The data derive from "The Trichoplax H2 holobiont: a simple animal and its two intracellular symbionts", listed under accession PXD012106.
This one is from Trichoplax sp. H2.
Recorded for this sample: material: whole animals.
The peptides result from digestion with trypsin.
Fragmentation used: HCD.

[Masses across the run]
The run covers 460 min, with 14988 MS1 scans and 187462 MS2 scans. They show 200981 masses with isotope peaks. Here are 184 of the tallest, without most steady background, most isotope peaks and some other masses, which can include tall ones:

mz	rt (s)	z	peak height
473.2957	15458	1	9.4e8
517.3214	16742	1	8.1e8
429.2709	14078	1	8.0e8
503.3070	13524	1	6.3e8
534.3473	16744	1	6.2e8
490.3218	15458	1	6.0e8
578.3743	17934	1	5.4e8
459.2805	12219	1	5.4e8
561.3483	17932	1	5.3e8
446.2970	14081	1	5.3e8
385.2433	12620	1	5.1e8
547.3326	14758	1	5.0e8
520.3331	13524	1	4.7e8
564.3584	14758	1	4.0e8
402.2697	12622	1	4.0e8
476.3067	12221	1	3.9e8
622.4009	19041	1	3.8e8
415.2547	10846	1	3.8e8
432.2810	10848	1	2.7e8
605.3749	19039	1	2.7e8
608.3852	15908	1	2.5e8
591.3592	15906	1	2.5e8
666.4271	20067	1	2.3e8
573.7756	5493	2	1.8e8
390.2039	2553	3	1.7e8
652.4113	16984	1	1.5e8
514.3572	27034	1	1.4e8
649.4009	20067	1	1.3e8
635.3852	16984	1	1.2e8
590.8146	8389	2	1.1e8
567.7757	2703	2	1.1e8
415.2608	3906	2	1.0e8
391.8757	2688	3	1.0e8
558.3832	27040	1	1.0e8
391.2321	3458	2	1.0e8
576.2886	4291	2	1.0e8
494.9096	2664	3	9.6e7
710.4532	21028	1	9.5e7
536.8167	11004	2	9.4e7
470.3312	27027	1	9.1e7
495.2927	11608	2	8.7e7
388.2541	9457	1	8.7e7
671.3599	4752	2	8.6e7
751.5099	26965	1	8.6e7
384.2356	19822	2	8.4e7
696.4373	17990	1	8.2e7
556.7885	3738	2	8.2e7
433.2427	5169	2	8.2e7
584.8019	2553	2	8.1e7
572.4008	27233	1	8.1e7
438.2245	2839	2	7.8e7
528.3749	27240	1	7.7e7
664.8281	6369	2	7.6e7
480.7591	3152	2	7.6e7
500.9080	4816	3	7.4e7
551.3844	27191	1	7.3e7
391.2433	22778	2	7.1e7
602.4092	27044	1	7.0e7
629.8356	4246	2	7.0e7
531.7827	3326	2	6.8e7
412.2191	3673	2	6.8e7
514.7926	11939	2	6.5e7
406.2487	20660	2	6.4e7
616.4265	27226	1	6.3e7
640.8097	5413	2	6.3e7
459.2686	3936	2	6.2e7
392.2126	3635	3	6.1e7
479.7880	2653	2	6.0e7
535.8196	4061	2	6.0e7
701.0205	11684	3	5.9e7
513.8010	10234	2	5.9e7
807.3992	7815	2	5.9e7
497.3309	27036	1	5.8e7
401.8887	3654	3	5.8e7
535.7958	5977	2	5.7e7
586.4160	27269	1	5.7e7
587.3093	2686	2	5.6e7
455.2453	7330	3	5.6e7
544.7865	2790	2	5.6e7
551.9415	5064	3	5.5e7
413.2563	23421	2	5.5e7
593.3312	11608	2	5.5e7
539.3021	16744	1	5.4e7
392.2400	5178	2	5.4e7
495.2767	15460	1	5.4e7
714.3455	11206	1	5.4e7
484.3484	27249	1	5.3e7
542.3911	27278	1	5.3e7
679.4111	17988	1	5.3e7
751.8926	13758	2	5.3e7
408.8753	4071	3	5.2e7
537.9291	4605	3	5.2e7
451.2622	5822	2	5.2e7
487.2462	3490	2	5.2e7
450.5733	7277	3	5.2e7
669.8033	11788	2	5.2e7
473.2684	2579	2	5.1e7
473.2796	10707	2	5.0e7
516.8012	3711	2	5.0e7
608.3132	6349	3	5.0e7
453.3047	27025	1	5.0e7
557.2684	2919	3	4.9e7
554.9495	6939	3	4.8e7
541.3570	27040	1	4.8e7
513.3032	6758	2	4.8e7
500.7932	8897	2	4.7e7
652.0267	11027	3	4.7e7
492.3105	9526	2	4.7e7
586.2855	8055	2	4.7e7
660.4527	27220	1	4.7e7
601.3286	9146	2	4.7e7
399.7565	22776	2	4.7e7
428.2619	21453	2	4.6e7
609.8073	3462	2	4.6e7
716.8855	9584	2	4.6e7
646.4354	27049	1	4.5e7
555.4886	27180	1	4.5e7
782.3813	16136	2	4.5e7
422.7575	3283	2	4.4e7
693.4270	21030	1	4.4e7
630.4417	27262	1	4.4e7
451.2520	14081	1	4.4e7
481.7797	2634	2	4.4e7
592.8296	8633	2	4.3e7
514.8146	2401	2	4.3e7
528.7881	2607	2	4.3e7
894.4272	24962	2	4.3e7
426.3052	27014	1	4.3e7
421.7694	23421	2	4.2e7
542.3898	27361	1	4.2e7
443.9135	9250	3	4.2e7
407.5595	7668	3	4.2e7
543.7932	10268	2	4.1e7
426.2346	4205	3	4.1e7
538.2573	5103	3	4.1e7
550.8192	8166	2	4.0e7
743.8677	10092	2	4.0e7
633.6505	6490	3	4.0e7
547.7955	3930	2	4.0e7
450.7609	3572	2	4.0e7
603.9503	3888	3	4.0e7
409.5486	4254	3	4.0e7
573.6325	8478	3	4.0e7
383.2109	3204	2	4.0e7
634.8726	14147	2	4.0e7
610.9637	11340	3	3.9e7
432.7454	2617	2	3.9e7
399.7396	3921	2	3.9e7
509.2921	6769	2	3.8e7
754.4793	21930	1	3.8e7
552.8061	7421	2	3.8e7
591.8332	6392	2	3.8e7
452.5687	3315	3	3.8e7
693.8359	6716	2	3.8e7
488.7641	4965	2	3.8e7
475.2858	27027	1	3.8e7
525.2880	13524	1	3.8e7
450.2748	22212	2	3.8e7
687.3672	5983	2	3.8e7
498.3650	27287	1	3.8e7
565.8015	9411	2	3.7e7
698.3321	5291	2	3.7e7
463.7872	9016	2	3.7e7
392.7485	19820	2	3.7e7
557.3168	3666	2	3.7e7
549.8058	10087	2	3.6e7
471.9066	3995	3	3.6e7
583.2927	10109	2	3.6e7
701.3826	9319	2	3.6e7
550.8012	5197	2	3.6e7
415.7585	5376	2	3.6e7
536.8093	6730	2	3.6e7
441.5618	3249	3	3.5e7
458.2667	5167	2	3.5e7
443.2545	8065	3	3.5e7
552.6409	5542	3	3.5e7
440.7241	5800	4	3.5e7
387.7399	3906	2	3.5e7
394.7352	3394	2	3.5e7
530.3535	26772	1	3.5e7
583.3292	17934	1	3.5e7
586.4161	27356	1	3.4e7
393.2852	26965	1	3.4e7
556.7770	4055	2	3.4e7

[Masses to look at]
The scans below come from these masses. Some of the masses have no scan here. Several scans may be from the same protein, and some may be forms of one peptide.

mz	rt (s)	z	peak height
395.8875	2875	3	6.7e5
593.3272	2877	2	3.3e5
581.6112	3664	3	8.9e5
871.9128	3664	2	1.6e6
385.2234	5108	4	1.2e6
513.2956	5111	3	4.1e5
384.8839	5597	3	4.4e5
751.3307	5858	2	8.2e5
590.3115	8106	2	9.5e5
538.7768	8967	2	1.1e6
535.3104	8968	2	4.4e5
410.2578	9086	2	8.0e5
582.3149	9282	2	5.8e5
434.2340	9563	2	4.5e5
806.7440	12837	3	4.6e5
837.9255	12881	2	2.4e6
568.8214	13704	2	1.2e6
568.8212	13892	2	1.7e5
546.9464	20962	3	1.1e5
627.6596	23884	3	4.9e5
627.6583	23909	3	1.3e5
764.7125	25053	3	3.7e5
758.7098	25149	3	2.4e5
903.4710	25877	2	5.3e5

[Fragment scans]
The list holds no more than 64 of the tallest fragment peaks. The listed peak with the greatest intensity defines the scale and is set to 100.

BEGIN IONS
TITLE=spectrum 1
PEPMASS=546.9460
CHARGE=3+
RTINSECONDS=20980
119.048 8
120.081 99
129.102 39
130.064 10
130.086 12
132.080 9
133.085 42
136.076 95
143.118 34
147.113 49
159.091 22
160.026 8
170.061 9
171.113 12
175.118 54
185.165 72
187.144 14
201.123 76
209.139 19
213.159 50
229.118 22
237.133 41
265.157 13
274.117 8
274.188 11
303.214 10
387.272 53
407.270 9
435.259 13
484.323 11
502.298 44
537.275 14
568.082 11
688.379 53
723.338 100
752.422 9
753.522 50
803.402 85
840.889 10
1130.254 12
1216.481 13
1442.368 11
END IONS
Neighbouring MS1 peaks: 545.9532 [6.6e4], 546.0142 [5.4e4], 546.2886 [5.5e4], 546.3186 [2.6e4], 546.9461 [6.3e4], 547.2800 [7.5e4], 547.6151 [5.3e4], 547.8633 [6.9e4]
Leading candidate: HVGVSGADIDWDLVR, probability 0.99
Identified fragments: b8 723.338, y6 803.402, y1 175.118, y5 688.379, y3 387.272, y4 502.298, b2 237.133, immonium W 159.091, a2 209.139, b6 537.275, y2 274.188

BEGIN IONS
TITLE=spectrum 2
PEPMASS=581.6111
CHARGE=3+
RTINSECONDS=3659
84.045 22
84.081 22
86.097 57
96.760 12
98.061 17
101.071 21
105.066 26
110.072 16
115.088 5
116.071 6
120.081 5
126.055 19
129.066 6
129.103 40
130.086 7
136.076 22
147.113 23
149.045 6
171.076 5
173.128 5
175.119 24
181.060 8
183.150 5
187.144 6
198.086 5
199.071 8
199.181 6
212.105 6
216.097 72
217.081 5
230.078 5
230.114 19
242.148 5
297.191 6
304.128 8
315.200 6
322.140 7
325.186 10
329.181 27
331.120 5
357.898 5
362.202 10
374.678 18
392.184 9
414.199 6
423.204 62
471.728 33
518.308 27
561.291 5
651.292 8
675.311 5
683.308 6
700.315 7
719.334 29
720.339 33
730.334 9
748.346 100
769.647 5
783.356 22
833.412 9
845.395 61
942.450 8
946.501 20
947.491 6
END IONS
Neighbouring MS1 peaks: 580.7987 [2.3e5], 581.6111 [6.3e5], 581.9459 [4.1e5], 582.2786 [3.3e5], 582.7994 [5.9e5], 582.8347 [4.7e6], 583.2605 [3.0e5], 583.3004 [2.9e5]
Leading candidate: AGTLQDNTPPPSSDNTK, probability 0.99
Identified fragments: y7 748.346, NT internal 216.097, y8++ 423.204, y8 845.395, immonium L/I 86.097, y1-H2O 129.103, y9++ 471.728, y1 147.113, immonium Q-NH3 84.045, b8-H2O 783.356, immonium K-NH3 84.081, a2 101.071, b3 230.114, y7++ 374.678, y3 362.202, b4-H2O 325.186, y7-H2O 730.334, y6 651.292, y9 942.450, y1-NH3 130.086, b7 700.315, b7-NH3 683.308, y8-H2O++ 414.199, b3-H2O 212.105, y2-NH3++ 116.071, b2 129.066, DN internal 230.078, LQ internal 242.148, NT-H2O internal 198.086

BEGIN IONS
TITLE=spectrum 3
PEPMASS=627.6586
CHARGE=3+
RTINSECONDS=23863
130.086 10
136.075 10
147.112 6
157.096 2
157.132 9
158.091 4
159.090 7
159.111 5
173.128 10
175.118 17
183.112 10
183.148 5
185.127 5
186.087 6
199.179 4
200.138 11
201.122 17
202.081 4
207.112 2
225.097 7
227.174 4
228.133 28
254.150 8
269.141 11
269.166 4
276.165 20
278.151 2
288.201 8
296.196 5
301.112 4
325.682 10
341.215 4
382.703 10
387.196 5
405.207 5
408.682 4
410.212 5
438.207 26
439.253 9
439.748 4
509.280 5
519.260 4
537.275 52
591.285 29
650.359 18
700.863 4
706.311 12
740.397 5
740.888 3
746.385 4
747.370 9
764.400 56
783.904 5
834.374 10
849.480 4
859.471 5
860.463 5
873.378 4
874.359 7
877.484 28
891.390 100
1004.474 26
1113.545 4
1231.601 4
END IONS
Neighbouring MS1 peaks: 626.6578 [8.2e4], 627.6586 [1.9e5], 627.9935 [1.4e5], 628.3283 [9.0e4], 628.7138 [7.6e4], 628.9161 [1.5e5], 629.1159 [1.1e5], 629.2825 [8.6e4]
Leading candidate: HSNVVINLIGQDWETR, probability 0.99
Identified fragments: y7 891.390, b7 764.400, b5 537.275, y4 591.285, b8 877.484, IN internal 228.133, b4 438.207, y8 1004.474, y2 276.165, b6 650.359, y1 175.118, y5 706.311, b5++ 269.141, IN-CO internal 200.138, b7++ 382.703, b6++ 325.682, y6 834.374, b7-NH3 747.370, immonium W 159.090, y7-NH3 874.359, b2 225.097, GQ internal 186.087, b8-NH3 860.463, y3 405.207, b8-H2O 859.471, a5 509.280, y3-H2O 387.196, a4 410.212, y6-H2O++ 408.682, LI-CO internal 199.179, GQD internal 301.112, y1-NH3 158.091, b5-H2O 519.260, y10 1231.601, SN internal 202.081, INL internal 341.215, LI internal 227.174, y7-H2O 873.378, b7-H2O 746.385

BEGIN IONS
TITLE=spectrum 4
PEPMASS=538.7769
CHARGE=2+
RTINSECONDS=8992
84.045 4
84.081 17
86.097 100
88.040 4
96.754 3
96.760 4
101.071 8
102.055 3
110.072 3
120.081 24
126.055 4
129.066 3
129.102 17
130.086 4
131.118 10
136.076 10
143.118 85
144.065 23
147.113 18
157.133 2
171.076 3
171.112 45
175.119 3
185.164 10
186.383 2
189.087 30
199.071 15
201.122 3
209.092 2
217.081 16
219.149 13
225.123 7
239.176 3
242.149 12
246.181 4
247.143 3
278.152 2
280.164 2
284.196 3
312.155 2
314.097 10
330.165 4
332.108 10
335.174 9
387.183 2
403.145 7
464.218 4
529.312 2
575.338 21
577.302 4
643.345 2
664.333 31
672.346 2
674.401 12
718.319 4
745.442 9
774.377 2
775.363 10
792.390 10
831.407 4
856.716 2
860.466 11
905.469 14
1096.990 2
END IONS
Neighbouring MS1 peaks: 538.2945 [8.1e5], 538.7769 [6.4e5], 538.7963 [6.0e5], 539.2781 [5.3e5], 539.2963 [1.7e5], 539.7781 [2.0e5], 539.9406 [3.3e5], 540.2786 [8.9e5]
Leading candidate: DTDAVSELVK, probability 0.99
Identified fragments: immonium L/I 86.097, a2 189.087, y5 575.338, y1 147.113, y1-H2O 129.102, immonium K-NH3 84.081, b2 217.081, b2-H2O 199.071, y6 674.401, y8 860.466, b3 332.108, b3-H2O 314.097, y7 745.442, b4 403.145, y2 246.181, y1-NH3 130.086, a1 88.040, SEL internal 330.165, immonium E-H2O 84.045, immonium E 102.055, SEL-H2O internal 312.155
Likely co-fragmented peptide: AVLQSLEGMK, 2+, precursor 538.29. Ions: b2 171.112, y2 278.152, b3 284.196, y3 335.174, y4 464.218, y5 577.302, y6 664.333, y7 792.390, y8 905.469

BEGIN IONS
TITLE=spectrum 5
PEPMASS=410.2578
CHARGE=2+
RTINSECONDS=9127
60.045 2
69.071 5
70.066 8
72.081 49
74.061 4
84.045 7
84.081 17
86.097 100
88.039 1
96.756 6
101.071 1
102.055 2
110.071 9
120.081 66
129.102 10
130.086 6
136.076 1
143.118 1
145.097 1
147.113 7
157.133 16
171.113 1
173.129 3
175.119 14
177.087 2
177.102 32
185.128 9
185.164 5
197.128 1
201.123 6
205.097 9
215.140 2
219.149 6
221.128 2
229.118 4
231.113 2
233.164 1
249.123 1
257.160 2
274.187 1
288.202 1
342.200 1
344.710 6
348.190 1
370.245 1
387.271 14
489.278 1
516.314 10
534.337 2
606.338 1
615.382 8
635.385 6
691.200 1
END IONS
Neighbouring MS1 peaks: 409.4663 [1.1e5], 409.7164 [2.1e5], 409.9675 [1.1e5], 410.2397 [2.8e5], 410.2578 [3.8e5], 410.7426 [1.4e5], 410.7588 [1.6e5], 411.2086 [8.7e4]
Leading candidate: IATFVLR, probability 0.95
Identified fragments: immonium L/I 86.097, immonium F 120.081, immonium V 72.081, a2 157.133, y3 387.271, y1 175.119, b2 185.128, y5 635.385, y6-H2O++ 344.710, immonium T 74.061, y4 534.337, TF-H2O internal 231.113, TF-CO internal 221.128, TF internal 249.123, TFV internal 348.190, y3-NH3 370.245, y2 288.202

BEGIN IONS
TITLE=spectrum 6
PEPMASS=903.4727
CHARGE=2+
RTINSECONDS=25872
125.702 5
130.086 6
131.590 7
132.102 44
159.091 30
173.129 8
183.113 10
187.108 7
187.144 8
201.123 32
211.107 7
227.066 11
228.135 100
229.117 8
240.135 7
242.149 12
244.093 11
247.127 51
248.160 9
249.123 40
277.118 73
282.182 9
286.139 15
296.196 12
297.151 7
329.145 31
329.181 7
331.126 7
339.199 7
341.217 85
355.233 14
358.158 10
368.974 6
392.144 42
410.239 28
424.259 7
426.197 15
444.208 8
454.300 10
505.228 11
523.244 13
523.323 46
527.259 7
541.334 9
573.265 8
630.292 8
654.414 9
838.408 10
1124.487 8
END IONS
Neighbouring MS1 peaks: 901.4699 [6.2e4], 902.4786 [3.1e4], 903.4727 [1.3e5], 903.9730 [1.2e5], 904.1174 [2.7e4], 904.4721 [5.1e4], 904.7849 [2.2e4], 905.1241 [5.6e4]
Leading candidate: VQLLSIWSADGLFEDL, probability 0.99
Identified fragments: b2 228.135, b3 341.217, FE internal 277.118, y2 247.127, b5-H2O 523.323, y1 132.102, FED internal 392.144, FE-CO internal 249.123, LS internal 201.123, immonium W 159.091, DGL internal 286.139, QLL internal 355.233, y4 523.244, QL internal 242.149, y4-H2O 505.228, ADG internal 244.093, b4 454.300, y3-H2O 358.158, LS-H2O internal 183.113, b6 654.414, b5 541.334, LS-CO internal 173.129, y2-H2O 229.117, b2-NH3 211.107, SADG internal 331.126

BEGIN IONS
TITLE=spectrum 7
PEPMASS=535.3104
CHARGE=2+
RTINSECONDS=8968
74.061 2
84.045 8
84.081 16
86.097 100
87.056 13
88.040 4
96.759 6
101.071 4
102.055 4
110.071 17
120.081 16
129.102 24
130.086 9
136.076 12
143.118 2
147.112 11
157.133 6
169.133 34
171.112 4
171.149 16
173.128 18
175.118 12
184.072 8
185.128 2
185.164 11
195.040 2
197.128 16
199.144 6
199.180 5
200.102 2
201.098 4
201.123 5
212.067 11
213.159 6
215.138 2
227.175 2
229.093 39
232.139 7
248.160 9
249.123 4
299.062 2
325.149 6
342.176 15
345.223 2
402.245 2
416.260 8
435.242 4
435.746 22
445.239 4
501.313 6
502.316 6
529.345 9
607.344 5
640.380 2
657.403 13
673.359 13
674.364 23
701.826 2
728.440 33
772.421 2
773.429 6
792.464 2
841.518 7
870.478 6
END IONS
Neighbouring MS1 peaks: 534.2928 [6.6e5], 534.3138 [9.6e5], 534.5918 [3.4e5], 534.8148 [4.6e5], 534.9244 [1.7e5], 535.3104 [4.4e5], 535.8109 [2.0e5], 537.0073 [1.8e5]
Leading candidate: NNIAQIALGR, probability 0.99
Identified fragments: immonium L/I 86.097, b2 229.093, y7 728.440, b3 342.176, a1 87.056, y6 657.403, y1 175.118, b2-NH3 212.067, y5 529.345, y4 416.260, immonium Q-NH3 84.045, y8 841.518, y2 232.139, b3-NH3 325.149, IA-CO internal 157.133, a2 201.098, immonium Q 101.071, LG internal 171.112, y3 345.223, IA internal 185.128, LG-CO internal 143.118, y6-NH3 640.380, AQ internal 200.102

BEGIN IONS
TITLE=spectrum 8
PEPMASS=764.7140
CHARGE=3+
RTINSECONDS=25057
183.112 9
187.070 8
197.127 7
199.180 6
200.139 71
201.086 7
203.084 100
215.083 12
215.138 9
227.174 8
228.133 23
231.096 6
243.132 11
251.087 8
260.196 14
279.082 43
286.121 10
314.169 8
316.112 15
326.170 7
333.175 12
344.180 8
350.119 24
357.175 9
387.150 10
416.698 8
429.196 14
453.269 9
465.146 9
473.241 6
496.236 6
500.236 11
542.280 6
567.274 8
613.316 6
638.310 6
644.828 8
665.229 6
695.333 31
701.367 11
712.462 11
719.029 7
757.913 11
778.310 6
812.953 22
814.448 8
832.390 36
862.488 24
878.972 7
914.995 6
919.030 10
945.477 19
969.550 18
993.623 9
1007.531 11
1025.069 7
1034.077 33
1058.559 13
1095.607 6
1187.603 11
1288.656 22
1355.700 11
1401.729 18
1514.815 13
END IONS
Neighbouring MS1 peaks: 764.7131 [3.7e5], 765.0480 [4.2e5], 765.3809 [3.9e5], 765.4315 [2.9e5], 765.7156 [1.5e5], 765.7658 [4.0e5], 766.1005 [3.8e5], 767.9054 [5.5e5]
Leading candidate: M[+15.9949]MADAEIILTELIHGAAYGEK, probability 0.55; else MM[+15.9949]ADAEIILTELIHGAAYGEK, probability 0.45
Identified fragments for the first candidate: b2 279.082, y8 832.390, y7 695.333, b3 350.119, y12 1288.656, y9 945.477, y13 1401.729, DAE internal 316.112, DAEI internal 429.196, y14 1514.815, y10 1058.559, b2-CH4SO 215.083, y3 333.175, y13++ 701.367, y11 1187.603, y19++ 1007.531, y14++ 757.913, b3-CH4SO 286.121, ADAE internal 387.150, b4 465.146, AEI internal 314.169, y8++ 416.698, y12++ 644.828, y5 567.274, LTE internal 344.180, y15++ 814.448, a2 251.087, y16++ 878.972, LTE-H2O internal 326.170, y6 638.310, y9++ 473.241, y4 496.236, b6 665.229, b7 778.310

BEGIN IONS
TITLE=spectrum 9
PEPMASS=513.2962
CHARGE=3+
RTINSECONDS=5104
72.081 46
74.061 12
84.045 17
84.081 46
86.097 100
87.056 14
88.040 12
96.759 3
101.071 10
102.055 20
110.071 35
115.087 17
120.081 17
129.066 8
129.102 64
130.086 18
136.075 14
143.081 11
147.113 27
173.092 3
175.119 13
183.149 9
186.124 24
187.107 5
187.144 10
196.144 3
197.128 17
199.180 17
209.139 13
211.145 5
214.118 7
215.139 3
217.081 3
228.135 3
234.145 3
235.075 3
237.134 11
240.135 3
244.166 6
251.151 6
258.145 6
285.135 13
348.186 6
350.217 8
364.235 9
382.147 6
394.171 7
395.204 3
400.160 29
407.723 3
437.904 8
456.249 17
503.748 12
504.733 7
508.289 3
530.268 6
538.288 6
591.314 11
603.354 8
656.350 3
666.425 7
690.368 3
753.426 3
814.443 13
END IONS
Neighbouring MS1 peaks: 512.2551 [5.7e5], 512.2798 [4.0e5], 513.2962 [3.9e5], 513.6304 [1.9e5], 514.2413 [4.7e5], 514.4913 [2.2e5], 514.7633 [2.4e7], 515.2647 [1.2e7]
Leading candidate: LIHVSALNVDKNSK, probability 0.99
Identified fragments: immonium L/I 86.097, y1-H2O 129.102, immonium V 72.081, immonium K-NH3 84.081, immonium H 110.071, y1 147.113, y1-NH3 130.086, a2 199.180, immonium N 87.056, immonium D 88.040, y1++ 74.061, y5 591.314, b3 364.235, IHV internal 350.217, y12+++ 437.904, b6-H2O 603.354, y3 348.186, VSA internal 258.145, y10++ 538.288, HVSA internal 395.204, y12++ 656.350, y2 234.145, y6 690.368, VSA-H2O internal 240.135

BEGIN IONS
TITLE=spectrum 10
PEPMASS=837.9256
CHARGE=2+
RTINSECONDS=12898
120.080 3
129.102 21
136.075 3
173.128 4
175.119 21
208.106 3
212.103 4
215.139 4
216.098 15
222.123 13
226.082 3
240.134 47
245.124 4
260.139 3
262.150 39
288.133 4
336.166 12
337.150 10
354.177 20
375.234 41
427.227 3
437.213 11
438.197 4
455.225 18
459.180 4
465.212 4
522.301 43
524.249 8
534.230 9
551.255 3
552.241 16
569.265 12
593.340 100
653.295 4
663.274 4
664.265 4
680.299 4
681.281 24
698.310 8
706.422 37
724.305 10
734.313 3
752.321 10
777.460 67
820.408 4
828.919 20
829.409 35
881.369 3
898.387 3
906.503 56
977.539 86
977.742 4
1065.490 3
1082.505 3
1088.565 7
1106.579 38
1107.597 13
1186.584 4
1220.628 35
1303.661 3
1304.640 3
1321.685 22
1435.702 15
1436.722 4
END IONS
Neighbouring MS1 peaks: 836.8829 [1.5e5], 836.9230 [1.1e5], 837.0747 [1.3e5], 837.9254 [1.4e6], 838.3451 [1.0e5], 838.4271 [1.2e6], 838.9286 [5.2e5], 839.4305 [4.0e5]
Leading candidate: unknown

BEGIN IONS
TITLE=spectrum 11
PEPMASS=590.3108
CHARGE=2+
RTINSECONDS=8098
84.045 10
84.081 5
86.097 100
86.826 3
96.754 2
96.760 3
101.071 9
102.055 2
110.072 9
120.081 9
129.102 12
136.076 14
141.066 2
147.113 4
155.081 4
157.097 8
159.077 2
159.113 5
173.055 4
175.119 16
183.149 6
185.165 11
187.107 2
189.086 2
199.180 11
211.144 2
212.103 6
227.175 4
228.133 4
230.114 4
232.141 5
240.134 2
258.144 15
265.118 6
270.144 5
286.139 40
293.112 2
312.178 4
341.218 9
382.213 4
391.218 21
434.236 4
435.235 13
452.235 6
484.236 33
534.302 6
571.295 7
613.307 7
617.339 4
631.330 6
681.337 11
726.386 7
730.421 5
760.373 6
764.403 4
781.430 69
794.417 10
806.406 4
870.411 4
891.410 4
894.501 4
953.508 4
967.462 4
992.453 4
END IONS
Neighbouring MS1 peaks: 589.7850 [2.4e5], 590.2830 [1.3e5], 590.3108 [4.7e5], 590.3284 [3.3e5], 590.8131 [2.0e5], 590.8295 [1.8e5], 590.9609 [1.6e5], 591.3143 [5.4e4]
Leading candidate: VGTQIM[+15.9949]VPYR, probability 0.99
Identified fragments: immonium L/I 86.097, y1 175.119, b3 258.144, immonium Y 136.076, y3 435.235, a2 129.102, y5 681.337, immonium Q-NH3 84.045, y6 794.417, immonium Q 101.071, b2 157.097, y4 534.302, y6-CH4SO 730.421, y5-CH4SO 617.339, b3-H2O 240.134

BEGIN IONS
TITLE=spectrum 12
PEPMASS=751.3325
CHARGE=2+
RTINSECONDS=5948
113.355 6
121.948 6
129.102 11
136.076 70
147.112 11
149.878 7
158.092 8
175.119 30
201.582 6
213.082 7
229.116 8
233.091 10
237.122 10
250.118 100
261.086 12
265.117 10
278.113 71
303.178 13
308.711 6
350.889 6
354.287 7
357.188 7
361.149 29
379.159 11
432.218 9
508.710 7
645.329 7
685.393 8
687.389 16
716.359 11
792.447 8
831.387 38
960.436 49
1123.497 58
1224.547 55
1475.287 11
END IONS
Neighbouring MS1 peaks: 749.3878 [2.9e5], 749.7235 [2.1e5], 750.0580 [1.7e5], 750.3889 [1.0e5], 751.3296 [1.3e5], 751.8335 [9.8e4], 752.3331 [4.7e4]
Leading candidate: NYTYEDANVEGAR, probability 0.99
Identified fragments: a2 250.118, b2 278.113, immonium Y 136.076, y10 1123.497, y11 1224.547, y9 960.436, y8 831.387, y1 175.119, b3-H2O 361.149, y3 303.178, b2-NH3 261.086, y7 716.359, b3 379.159, YT internal 265.117, YT-CO internal 237.122, y4 432.218, VE internal 229.116, y1-NH3 158.092, y6 645.329

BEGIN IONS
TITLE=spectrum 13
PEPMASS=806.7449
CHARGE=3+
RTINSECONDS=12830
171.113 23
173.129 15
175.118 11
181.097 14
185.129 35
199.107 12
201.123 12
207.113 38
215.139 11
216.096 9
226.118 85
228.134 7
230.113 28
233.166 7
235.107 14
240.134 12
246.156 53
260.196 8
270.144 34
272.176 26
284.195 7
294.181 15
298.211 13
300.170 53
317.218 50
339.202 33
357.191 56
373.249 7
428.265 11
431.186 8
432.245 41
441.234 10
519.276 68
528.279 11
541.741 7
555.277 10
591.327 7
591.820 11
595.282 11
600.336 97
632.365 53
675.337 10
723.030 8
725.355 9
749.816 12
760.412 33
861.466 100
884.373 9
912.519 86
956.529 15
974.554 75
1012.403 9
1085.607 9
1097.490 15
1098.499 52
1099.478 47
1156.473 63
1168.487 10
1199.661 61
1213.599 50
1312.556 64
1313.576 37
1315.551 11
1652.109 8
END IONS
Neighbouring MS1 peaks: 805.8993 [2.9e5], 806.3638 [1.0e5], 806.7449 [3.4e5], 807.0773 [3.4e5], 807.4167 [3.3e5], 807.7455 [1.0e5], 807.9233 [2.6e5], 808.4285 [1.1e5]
Leading candidate: YAPTIENSTQNPQLTQLSN[+0.9840]GIK, probability 0.99
Identified fragments: y8 861.466, y11++ 600.336, y9 974.554, y5 519.276, y11 1199.661, y6 632.365, y3 317.218, y4 432.245, a2 207.113, APT internal 270.144, PQL internal 339.202, y7 760.412, y9-H2O 956.529, b2 235.107, b5-H2O 528.279, y11-NH3++ 591.820, b6 675.337, PTIE internal 441.234, PTIEN internal 555.277, NSTQ internal 431.186, y2 260.196, y11-H2O++ 591.327

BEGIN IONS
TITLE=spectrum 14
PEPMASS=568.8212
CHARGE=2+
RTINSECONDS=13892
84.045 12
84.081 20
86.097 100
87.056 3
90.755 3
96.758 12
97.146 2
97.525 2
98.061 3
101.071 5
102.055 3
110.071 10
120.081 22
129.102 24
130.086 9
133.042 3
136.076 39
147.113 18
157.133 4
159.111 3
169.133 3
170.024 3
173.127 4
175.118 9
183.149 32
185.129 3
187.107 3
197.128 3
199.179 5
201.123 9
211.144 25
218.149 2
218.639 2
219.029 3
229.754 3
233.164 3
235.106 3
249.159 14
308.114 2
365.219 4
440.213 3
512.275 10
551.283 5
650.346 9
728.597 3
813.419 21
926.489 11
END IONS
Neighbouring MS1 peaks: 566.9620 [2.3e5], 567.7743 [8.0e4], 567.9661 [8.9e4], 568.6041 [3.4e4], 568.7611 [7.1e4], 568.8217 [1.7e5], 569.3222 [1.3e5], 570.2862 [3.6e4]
Leading candidate: IPLYVADFAK, probability 0.99
Identified fragments: immonium L/I 86.097, immonium Y 136.076, a2 183.149, b2 211.144, y1-H2O 129.102, immonium F 120.081, y7 813.419, immonium K-NH3 84.081, y1 147.113, y8 926.489, y9++ 512.275, y2-NH3 201.123, y6 650.346, y1-NH3 130.086, y5 551.283, y3 365.219, y2 218.149

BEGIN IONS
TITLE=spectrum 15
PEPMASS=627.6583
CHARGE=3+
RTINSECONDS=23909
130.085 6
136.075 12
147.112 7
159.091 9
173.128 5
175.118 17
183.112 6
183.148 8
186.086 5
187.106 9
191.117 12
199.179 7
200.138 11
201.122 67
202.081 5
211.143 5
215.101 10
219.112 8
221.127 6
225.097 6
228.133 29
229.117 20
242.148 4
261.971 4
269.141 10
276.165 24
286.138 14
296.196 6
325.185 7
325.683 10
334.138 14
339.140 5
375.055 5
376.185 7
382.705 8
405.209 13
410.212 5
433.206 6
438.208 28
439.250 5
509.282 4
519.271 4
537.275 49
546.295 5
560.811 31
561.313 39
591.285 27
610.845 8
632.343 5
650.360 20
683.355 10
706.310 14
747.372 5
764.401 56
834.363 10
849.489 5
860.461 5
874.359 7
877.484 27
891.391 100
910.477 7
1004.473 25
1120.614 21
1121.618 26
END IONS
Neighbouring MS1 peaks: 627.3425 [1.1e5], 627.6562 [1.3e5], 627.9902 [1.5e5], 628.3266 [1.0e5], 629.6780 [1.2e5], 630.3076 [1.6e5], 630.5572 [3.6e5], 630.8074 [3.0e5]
Same precursor as scan 3. Recurring here: scan 3's y1, y2, y3, y4, y5, y6, y7 and y8.
Leading candidate: HSNVVINLIGQDWETR, probability 0.99
Identified fragments: y7 891.391, b7 764.401, b5 537.275, IN internal 228.133, b4 438.208, y4 591.285, b8 877.484, y8 1004.473, y2 276.165, b6 650.360, y1 175.118, y5 706.310, y3 405.209, IN-CO internal 200.138, y6 834.363, b6++ 325.683, b5++ 269.141, immonium W 159.091, b7++ 382.705, y7-NH3 874.359, b2 225.097, b7-NH3 747.372, b8-NH3 860.461, b6-H2O 632.343, b3 339.140, a4 410.212, b8++ 439.250, SN internal 202.081, GQ internal 186.086, a8 849.489, a5 509.282

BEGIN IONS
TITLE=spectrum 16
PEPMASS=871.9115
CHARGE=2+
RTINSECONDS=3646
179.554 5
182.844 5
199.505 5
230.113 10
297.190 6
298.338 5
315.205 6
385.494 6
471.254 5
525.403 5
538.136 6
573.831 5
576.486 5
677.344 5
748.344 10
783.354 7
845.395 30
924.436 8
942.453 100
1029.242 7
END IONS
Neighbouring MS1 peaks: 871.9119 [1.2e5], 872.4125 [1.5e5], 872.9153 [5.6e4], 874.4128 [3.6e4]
The same neutral mass as scan 2, at another charge and at about the same time. The peaks in common include that scan's b3, y7, y8 and y9.
Leading candidate: AGTLQDNTPPPSSDNTK, probability 0.90
Identified fragments: y9 942.453, y8 845.395, y7 748.344, b3 230.113, y9-H2O 924.436, b8-H2O 783.354, b5 471.254

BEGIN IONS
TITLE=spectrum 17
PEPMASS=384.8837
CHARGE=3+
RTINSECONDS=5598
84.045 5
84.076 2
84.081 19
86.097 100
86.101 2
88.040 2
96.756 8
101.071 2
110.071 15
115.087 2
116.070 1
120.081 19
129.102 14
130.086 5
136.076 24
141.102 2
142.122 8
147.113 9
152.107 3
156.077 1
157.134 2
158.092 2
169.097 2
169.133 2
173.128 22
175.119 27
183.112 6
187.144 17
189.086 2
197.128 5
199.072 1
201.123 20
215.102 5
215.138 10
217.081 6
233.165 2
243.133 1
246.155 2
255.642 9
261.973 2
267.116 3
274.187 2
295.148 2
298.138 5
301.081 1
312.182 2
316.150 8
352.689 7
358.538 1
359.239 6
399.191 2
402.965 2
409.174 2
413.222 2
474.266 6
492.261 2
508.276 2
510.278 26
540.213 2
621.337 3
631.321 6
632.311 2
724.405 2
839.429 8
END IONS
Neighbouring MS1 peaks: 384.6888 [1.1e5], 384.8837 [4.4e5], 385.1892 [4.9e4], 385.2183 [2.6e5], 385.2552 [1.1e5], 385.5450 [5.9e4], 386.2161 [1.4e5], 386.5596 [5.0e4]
Leading candidate: LTVDTLPTHR, probability 0.99
Identified fragments: immonium L/I 86.097, y1 175.119, y4 510.278, TV-CO internal 173.128, TV internal 201.123, a2 187.144, immonium H 110.071, b2 215.138, y4++ 255.642, TVD internal 316.150, y7 839.429, DT internal 217.081, TV-H2O internal 183.112, TVD-H2O internal 298.138, VD internal 215.102, b2-H2O 197.128, y1-NH3 158.092, y6 724.405, immonium D 88.040, y3 413.222, y2 312.182, DT-CO internal 189.086, y4-H2O 492.261, y2-NH3 295.148, DT-H2O internal 199.072

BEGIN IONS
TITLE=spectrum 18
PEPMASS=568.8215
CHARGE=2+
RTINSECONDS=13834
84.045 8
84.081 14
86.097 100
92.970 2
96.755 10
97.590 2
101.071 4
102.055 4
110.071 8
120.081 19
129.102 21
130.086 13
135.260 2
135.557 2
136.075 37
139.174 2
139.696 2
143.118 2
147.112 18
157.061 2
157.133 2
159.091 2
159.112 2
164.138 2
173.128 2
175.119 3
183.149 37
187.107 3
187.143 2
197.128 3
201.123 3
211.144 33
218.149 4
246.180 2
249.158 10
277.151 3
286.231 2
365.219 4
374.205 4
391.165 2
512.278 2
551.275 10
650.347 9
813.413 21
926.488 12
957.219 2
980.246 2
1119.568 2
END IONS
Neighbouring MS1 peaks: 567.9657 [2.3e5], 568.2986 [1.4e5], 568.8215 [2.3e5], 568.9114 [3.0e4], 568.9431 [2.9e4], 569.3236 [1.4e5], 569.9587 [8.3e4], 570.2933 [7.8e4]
The same precursor as scan 14. The peaks in common include scan 14's y1, y2, y3, y5, y6, y7, y8 and y9++.
Leading candidate: IPLYVADFAK, probability 0.99
Identified fragments: immonium L/I 86.097, immonium Y 136.075, a2 183.149, b2 211.144, y7 813.413, y1-H2O 129.102, immonium F 120.081, y1 147.112, immonium K-NH3 84.081, y1-NH3 130.086, y8 926.488, LY-CO internal 249.158, y5 551.275, y6 650.347, y3 365.219, PLY internal 374.205, y2 218.149, y2-NH3 201.123, LY internal 277.151, y9++ 512.278

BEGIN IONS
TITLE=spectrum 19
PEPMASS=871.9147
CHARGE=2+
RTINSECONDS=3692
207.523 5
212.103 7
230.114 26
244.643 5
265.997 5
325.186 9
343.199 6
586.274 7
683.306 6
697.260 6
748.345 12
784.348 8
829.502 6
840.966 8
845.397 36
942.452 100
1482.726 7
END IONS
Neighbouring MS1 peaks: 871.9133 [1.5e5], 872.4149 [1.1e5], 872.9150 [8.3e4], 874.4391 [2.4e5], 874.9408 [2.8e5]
The same neutral mass as scan 2, at another charge. Recurring here: that scan's b3, y7, y8 and y9.
Leading candidate: AGTLQDNTPPPSSDNTK, probability 0.90
Identified fragments: y9 942.452, y8 845.397, b3 230.114, y7 748.345, b4-H2O 325.186, b8-NH3 784.348, b3-H2O 212.103, b6 586.274, b7-NH3 683.306, b4 343.199

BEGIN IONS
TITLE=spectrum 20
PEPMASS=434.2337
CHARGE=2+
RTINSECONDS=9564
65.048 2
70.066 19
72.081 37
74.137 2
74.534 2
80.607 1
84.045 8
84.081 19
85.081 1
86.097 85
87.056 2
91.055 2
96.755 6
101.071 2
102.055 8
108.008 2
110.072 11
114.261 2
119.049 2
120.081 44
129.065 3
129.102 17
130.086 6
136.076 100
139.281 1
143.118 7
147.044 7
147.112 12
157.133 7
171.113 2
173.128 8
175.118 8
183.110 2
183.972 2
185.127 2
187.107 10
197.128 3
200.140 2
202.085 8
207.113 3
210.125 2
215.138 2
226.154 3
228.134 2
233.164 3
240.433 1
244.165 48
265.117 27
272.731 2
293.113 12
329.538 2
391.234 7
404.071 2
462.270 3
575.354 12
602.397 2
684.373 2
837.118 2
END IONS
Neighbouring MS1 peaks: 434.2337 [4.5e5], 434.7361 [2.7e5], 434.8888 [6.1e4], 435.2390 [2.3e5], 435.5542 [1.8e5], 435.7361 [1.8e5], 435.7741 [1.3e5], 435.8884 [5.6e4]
Leading candidate: YELAFPK, probability 0.99
Identified fragments: immonium Y 136.076, immonium L/I 86.097, y2 244.165, immonium F 120.081, a2 265.117, immonium P 70.066, immonium K-NH3 84.081, y1-H2O 129.102, y5 575.354, y1 147.112, b2 293.113, immonium E 102.055, immonium E-H2O 84.045, y3 391.234, LA-CO internal 157.133, y1-NH3 130.086, y2-H2O 226.154, y4 462.270, LA internal 185.127

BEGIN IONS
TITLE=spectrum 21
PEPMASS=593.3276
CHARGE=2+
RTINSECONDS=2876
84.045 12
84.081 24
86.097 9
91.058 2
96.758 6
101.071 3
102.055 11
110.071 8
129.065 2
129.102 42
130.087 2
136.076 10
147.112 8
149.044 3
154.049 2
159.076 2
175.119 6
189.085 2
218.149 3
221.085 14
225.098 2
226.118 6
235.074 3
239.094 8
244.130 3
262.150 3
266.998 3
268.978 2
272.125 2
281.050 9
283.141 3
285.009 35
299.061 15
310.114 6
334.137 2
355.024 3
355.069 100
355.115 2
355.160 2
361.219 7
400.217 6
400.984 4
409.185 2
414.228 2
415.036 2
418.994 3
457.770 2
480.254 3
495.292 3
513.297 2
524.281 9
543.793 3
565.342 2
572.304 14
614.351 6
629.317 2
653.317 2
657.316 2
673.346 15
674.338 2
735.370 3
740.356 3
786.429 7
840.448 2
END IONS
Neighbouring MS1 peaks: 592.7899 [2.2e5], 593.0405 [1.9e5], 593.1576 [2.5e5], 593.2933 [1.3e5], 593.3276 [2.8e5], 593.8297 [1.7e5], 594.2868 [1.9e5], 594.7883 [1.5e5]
Leading candidate: VGDKLTPEQAK, probability 0.99
Identified fragments: a2 129.102, immonium K-NH3 84.081, y6 673.346, y5 572.304, immonium E-H2O 84.045, immonium E 102.055, immonium L/I 86.097, y1 147.112, y7 786.429, b6 614.351, b4 400.217, y10++ 543.793, b5-H2O 495.292, a3 244.130, immonium Q 101.071, y2 218.149, y1-NH3 130.087, b3 272.125, b8 840.448, y8++ 457.770, b5 513.297, PEQ internal 355.160

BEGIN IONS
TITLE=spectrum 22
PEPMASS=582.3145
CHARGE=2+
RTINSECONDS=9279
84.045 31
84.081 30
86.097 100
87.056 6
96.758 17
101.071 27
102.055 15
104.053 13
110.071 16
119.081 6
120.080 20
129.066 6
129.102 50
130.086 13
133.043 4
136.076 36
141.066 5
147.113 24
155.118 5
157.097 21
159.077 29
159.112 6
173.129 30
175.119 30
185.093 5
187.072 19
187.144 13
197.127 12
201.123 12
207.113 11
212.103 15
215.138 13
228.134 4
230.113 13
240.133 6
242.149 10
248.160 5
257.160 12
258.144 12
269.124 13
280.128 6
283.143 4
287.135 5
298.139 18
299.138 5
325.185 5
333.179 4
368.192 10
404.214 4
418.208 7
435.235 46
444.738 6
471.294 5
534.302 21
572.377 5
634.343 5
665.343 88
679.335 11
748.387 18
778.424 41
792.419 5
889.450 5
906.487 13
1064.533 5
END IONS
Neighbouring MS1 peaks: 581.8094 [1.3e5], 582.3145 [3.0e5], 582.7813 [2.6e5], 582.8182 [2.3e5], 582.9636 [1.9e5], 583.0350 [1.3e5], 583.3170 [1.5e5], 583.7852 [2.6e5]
Compared with scan 11, the neutral mass is about 15.99 Da lighter. The peaks in common include that scan's b2, b3, y1, y3 and y4. Shifted by that mass: scan 11's y5 to 665.343, y6 to 778.424.
Leading candidate: VGTQIMVPYR, probability 0.99
Identified fragments: immonium L/I 86.097, y5 665.343, a2 129.102, y3 435.235, y6 778.424, immonium Y 136.076, immonium Q-NH3 84.045, y1 175.119, GT internal 159.077, immonium Q 101.071, y4 534.302, b2 157.097, TQ-H2O internal 212.103, TQ internal 230.113, immonium M 104.053, y7 906.487, GTQ-H2O internal 269.124, b3 258.144, VP internal 197.127, b4-H2O 368.192, QI internal 242.149, y3-NH3 418.208, b3-H2O 240.133, GTQ internal 287.135, GT-H2O internal 141.066, y7-NH3 889.450, y5++ 333.179

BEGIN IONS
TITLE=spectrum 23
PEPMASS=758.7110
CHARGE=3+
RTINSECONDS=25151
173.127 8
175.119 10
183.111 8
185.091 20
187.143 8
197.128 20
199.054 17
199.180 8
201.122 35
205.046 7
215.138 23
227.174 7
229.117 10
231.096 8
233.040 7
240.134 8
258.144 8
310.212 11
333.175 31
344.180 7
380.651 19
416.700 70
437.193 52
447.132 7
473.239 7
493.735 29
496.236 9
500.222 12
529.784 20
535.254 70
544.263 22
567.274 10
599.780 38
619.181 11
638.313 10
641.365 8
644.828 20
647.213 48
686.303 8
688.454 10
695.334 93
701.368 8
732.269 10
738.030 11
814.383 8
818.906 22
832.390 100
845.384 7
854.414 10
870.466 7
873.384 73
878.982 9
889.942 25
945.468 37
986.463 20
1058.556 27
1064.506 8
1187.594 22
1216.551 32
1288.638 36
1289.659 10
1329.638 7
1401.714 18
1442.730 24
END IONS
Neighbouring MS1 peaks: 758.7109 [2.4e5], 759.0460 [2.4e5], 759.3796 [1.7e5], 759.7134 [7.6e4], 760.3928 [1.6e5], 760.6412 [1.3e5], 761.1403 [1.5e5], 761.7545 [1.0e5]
Leading candidate: M[+15.9949]MAD[-18.0106]AEIILTELIHGAAYGEK, probability 0.70; else MM[+15.9949]AD[-18.0106]AEIILTELIHGAAYGEK, probability 0.10
Identified fragments for the first candidate: y8 832.390, y7 695.334, b8 873.384, y8++ 416.700, b6 647.213, y9 945.468, y12 1288.638, b11 1216.551, y3 333.175, y10 1058.556, b17++ 889.942, b13 1442.730, LT internal 215.138, y11 1187.594, b15++ 818.906, y10++ 529.784, b9 986.463, LT-H2O internal 197.128, y12++ 644.828, y13 1401.714, y5 567.274, b16++ 854.414, y6 638.313, y4 496.236, y16++ 878.982, y2-H2O 258.144, y8-H2O 814.383, LT-CO internal 187.143, TE internal 231.096, II-CO internal 199.180, y13++ 701.368, b20++ 1064.506, y9++ 473.239, LTE internal 344.180, a8 845.384, II internal 227.174, b12 1329.638, b4 447.132, y16-NH3++ 870.466

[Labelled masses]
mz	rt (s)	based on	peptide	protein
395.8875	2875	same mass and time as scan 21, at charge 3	VGDKLTPEQAK	Ribosome assembly factor mrt4 (B3SD18)
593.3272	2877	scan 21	VGDKLTPEQAK	Ribosome assembly factor mrt4 (B3SD18)
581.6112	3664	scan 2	AGTLQDNTPPPSSDNTK	Uncharacterized protein (B3S476)
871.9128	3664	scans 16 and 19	AGTLQDNTPPPSSDNTK	Uncharacterized protein (B3S476)
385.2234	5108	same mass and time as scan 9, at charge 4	LIHVSALNVDKNSK	NADH dehydrogenase [ubiquinone] 1 alpha subcomplex subunit 9, mitochondrial (B3RLB8)
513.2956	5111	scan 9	LIHVSALNVDKNSK	NADH dehydrogenase [ubiquinone] 1 alpha subcomplex subunit 9, mitochondrial (B3RLB8)
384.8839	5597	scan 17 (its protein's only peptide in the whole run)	LTVDTLPTHR	Uncharacterized protein (B3S6R2) (rests on one peptide)
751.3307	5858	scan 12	NYTYEDANVEGAR	NADH dehydrogenase [ubiquinone] 1 alpha subcomplex subunit 9, mitochondrial (B3RLB8)
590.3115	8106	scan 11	VGTQIM[+15.9949]VPYR	NADH dehydrogenase [ubiquinone] 1 alpha subcomplex subunit 9, mitochondrial (B3RLB8)
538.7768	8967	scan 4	DTDAVSELVK	NADH dehydrogenase [ubiquinone] 1 alpha subcomplex subunit 9, mitochondrial (B3RLB8)
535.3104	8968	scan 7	NNIAQIALGR	Ribosome assembly factor mrt4 (B3SD18)
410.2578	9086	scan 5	IATFVLR	NADH dehydrogenase [ubiquinone] 1 alpha subcomplex subunit 9, mitochondrial (B3RLB8)
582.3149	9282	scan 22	VGTQIMVPYR	NADH dehydrogenase [ubiquinone] 1 alpha subcomplex subunit 9, mitochondrial (B3RLB8)
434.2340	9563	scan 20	YELAFPK	Mitochondrial-processing peptidase subunit alpha (B3RNV1)
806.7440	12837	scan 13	YAPTIENSTQNPQLTQLSN[+0.9840]GIK	Mitochondrial-processing peptidase subunit alpha (B3RNV1)
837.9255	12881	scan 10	unlabelled	-
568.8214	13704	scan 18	IPLYVADFAK	NADH dehydrogenase [ubiquinone] 1 alpha subcomplex subunit 9, mitochondrial (B3RLB8)
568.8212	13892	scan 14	IPLYVADFAK	NADH dehydrogenase [ubiquinone] 1 alpha subcomplex subunit 9, mitochondrial (B3RLB8)
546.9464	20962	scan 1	HVGVSGADIDWDLVR	NADH dehydrogenase [ubiquinone] 1 alpha subcomplex subunit 9, mitochondrial (B3RLB8)
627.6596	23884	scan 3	HSNVVINLIGQDWETR	NADH dehydrogenase [ubiquinone] 1 alpha subcomplex subunit 9, mitochondrial (B3RLB8)
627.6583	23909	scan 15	HSNVVINLIGQDWETR	NADH dehydrogenase [ubiquinone] 1 alpha subcomplex subunit 9, mitochondrial (B3RLB8)
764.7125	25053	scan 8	M[+15.9949]MADAEIILTELIHGAAYGEK (site uncertain)	Mitochondrial-processing peptidase subunit alpha (B3RNV1)
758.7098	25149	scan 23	M[+15.9949]MAD[-18.0106]AEIILTELIHGAAYGEK (uncertain)	Mitochondrial-processing peptidase subunit alpha (B3RNV1), if the peptide is right
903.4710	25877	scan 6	VQLLSIWSADGLFEDL	Ribosome assembly factor mrt4 (B3SD18)

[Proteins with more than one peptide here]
- Scans 1, 3, 4, 5, 9, 11, 12, 14, 15, 18 and 22: 8 peptides of NADH dehydrogenase [ubiquinone] 1 alpha subcomplex subunit 9, mitochondrial (TRIADDRAFT_63506, B3RLB8, Trichoplax adhaerens). These scans cover residues 72-81, 108-146, 160-173, 235-244, 328-334 and 336-350 of its 358 residues.
- Scans 6, 7 and 21: 3 peptides of Ribosome assembly factor mrt4 (TRIADDRAFT_51180, B3SD18, Trichoplax adhaerens). These scans cover residues 70-79, 197-207 and 221-236 of its 236 residues.
- Scans 8, 13 and 20: 3 peptides of Mitochondrial-processing peptidase subunit alpha (TRIADDRAFT_21554, B3RNV1, Trichoplax adhaerens). These scans cover residues 47-68, 91-97 and 188-208 of its 516 residues. Scan 23 may belong here too.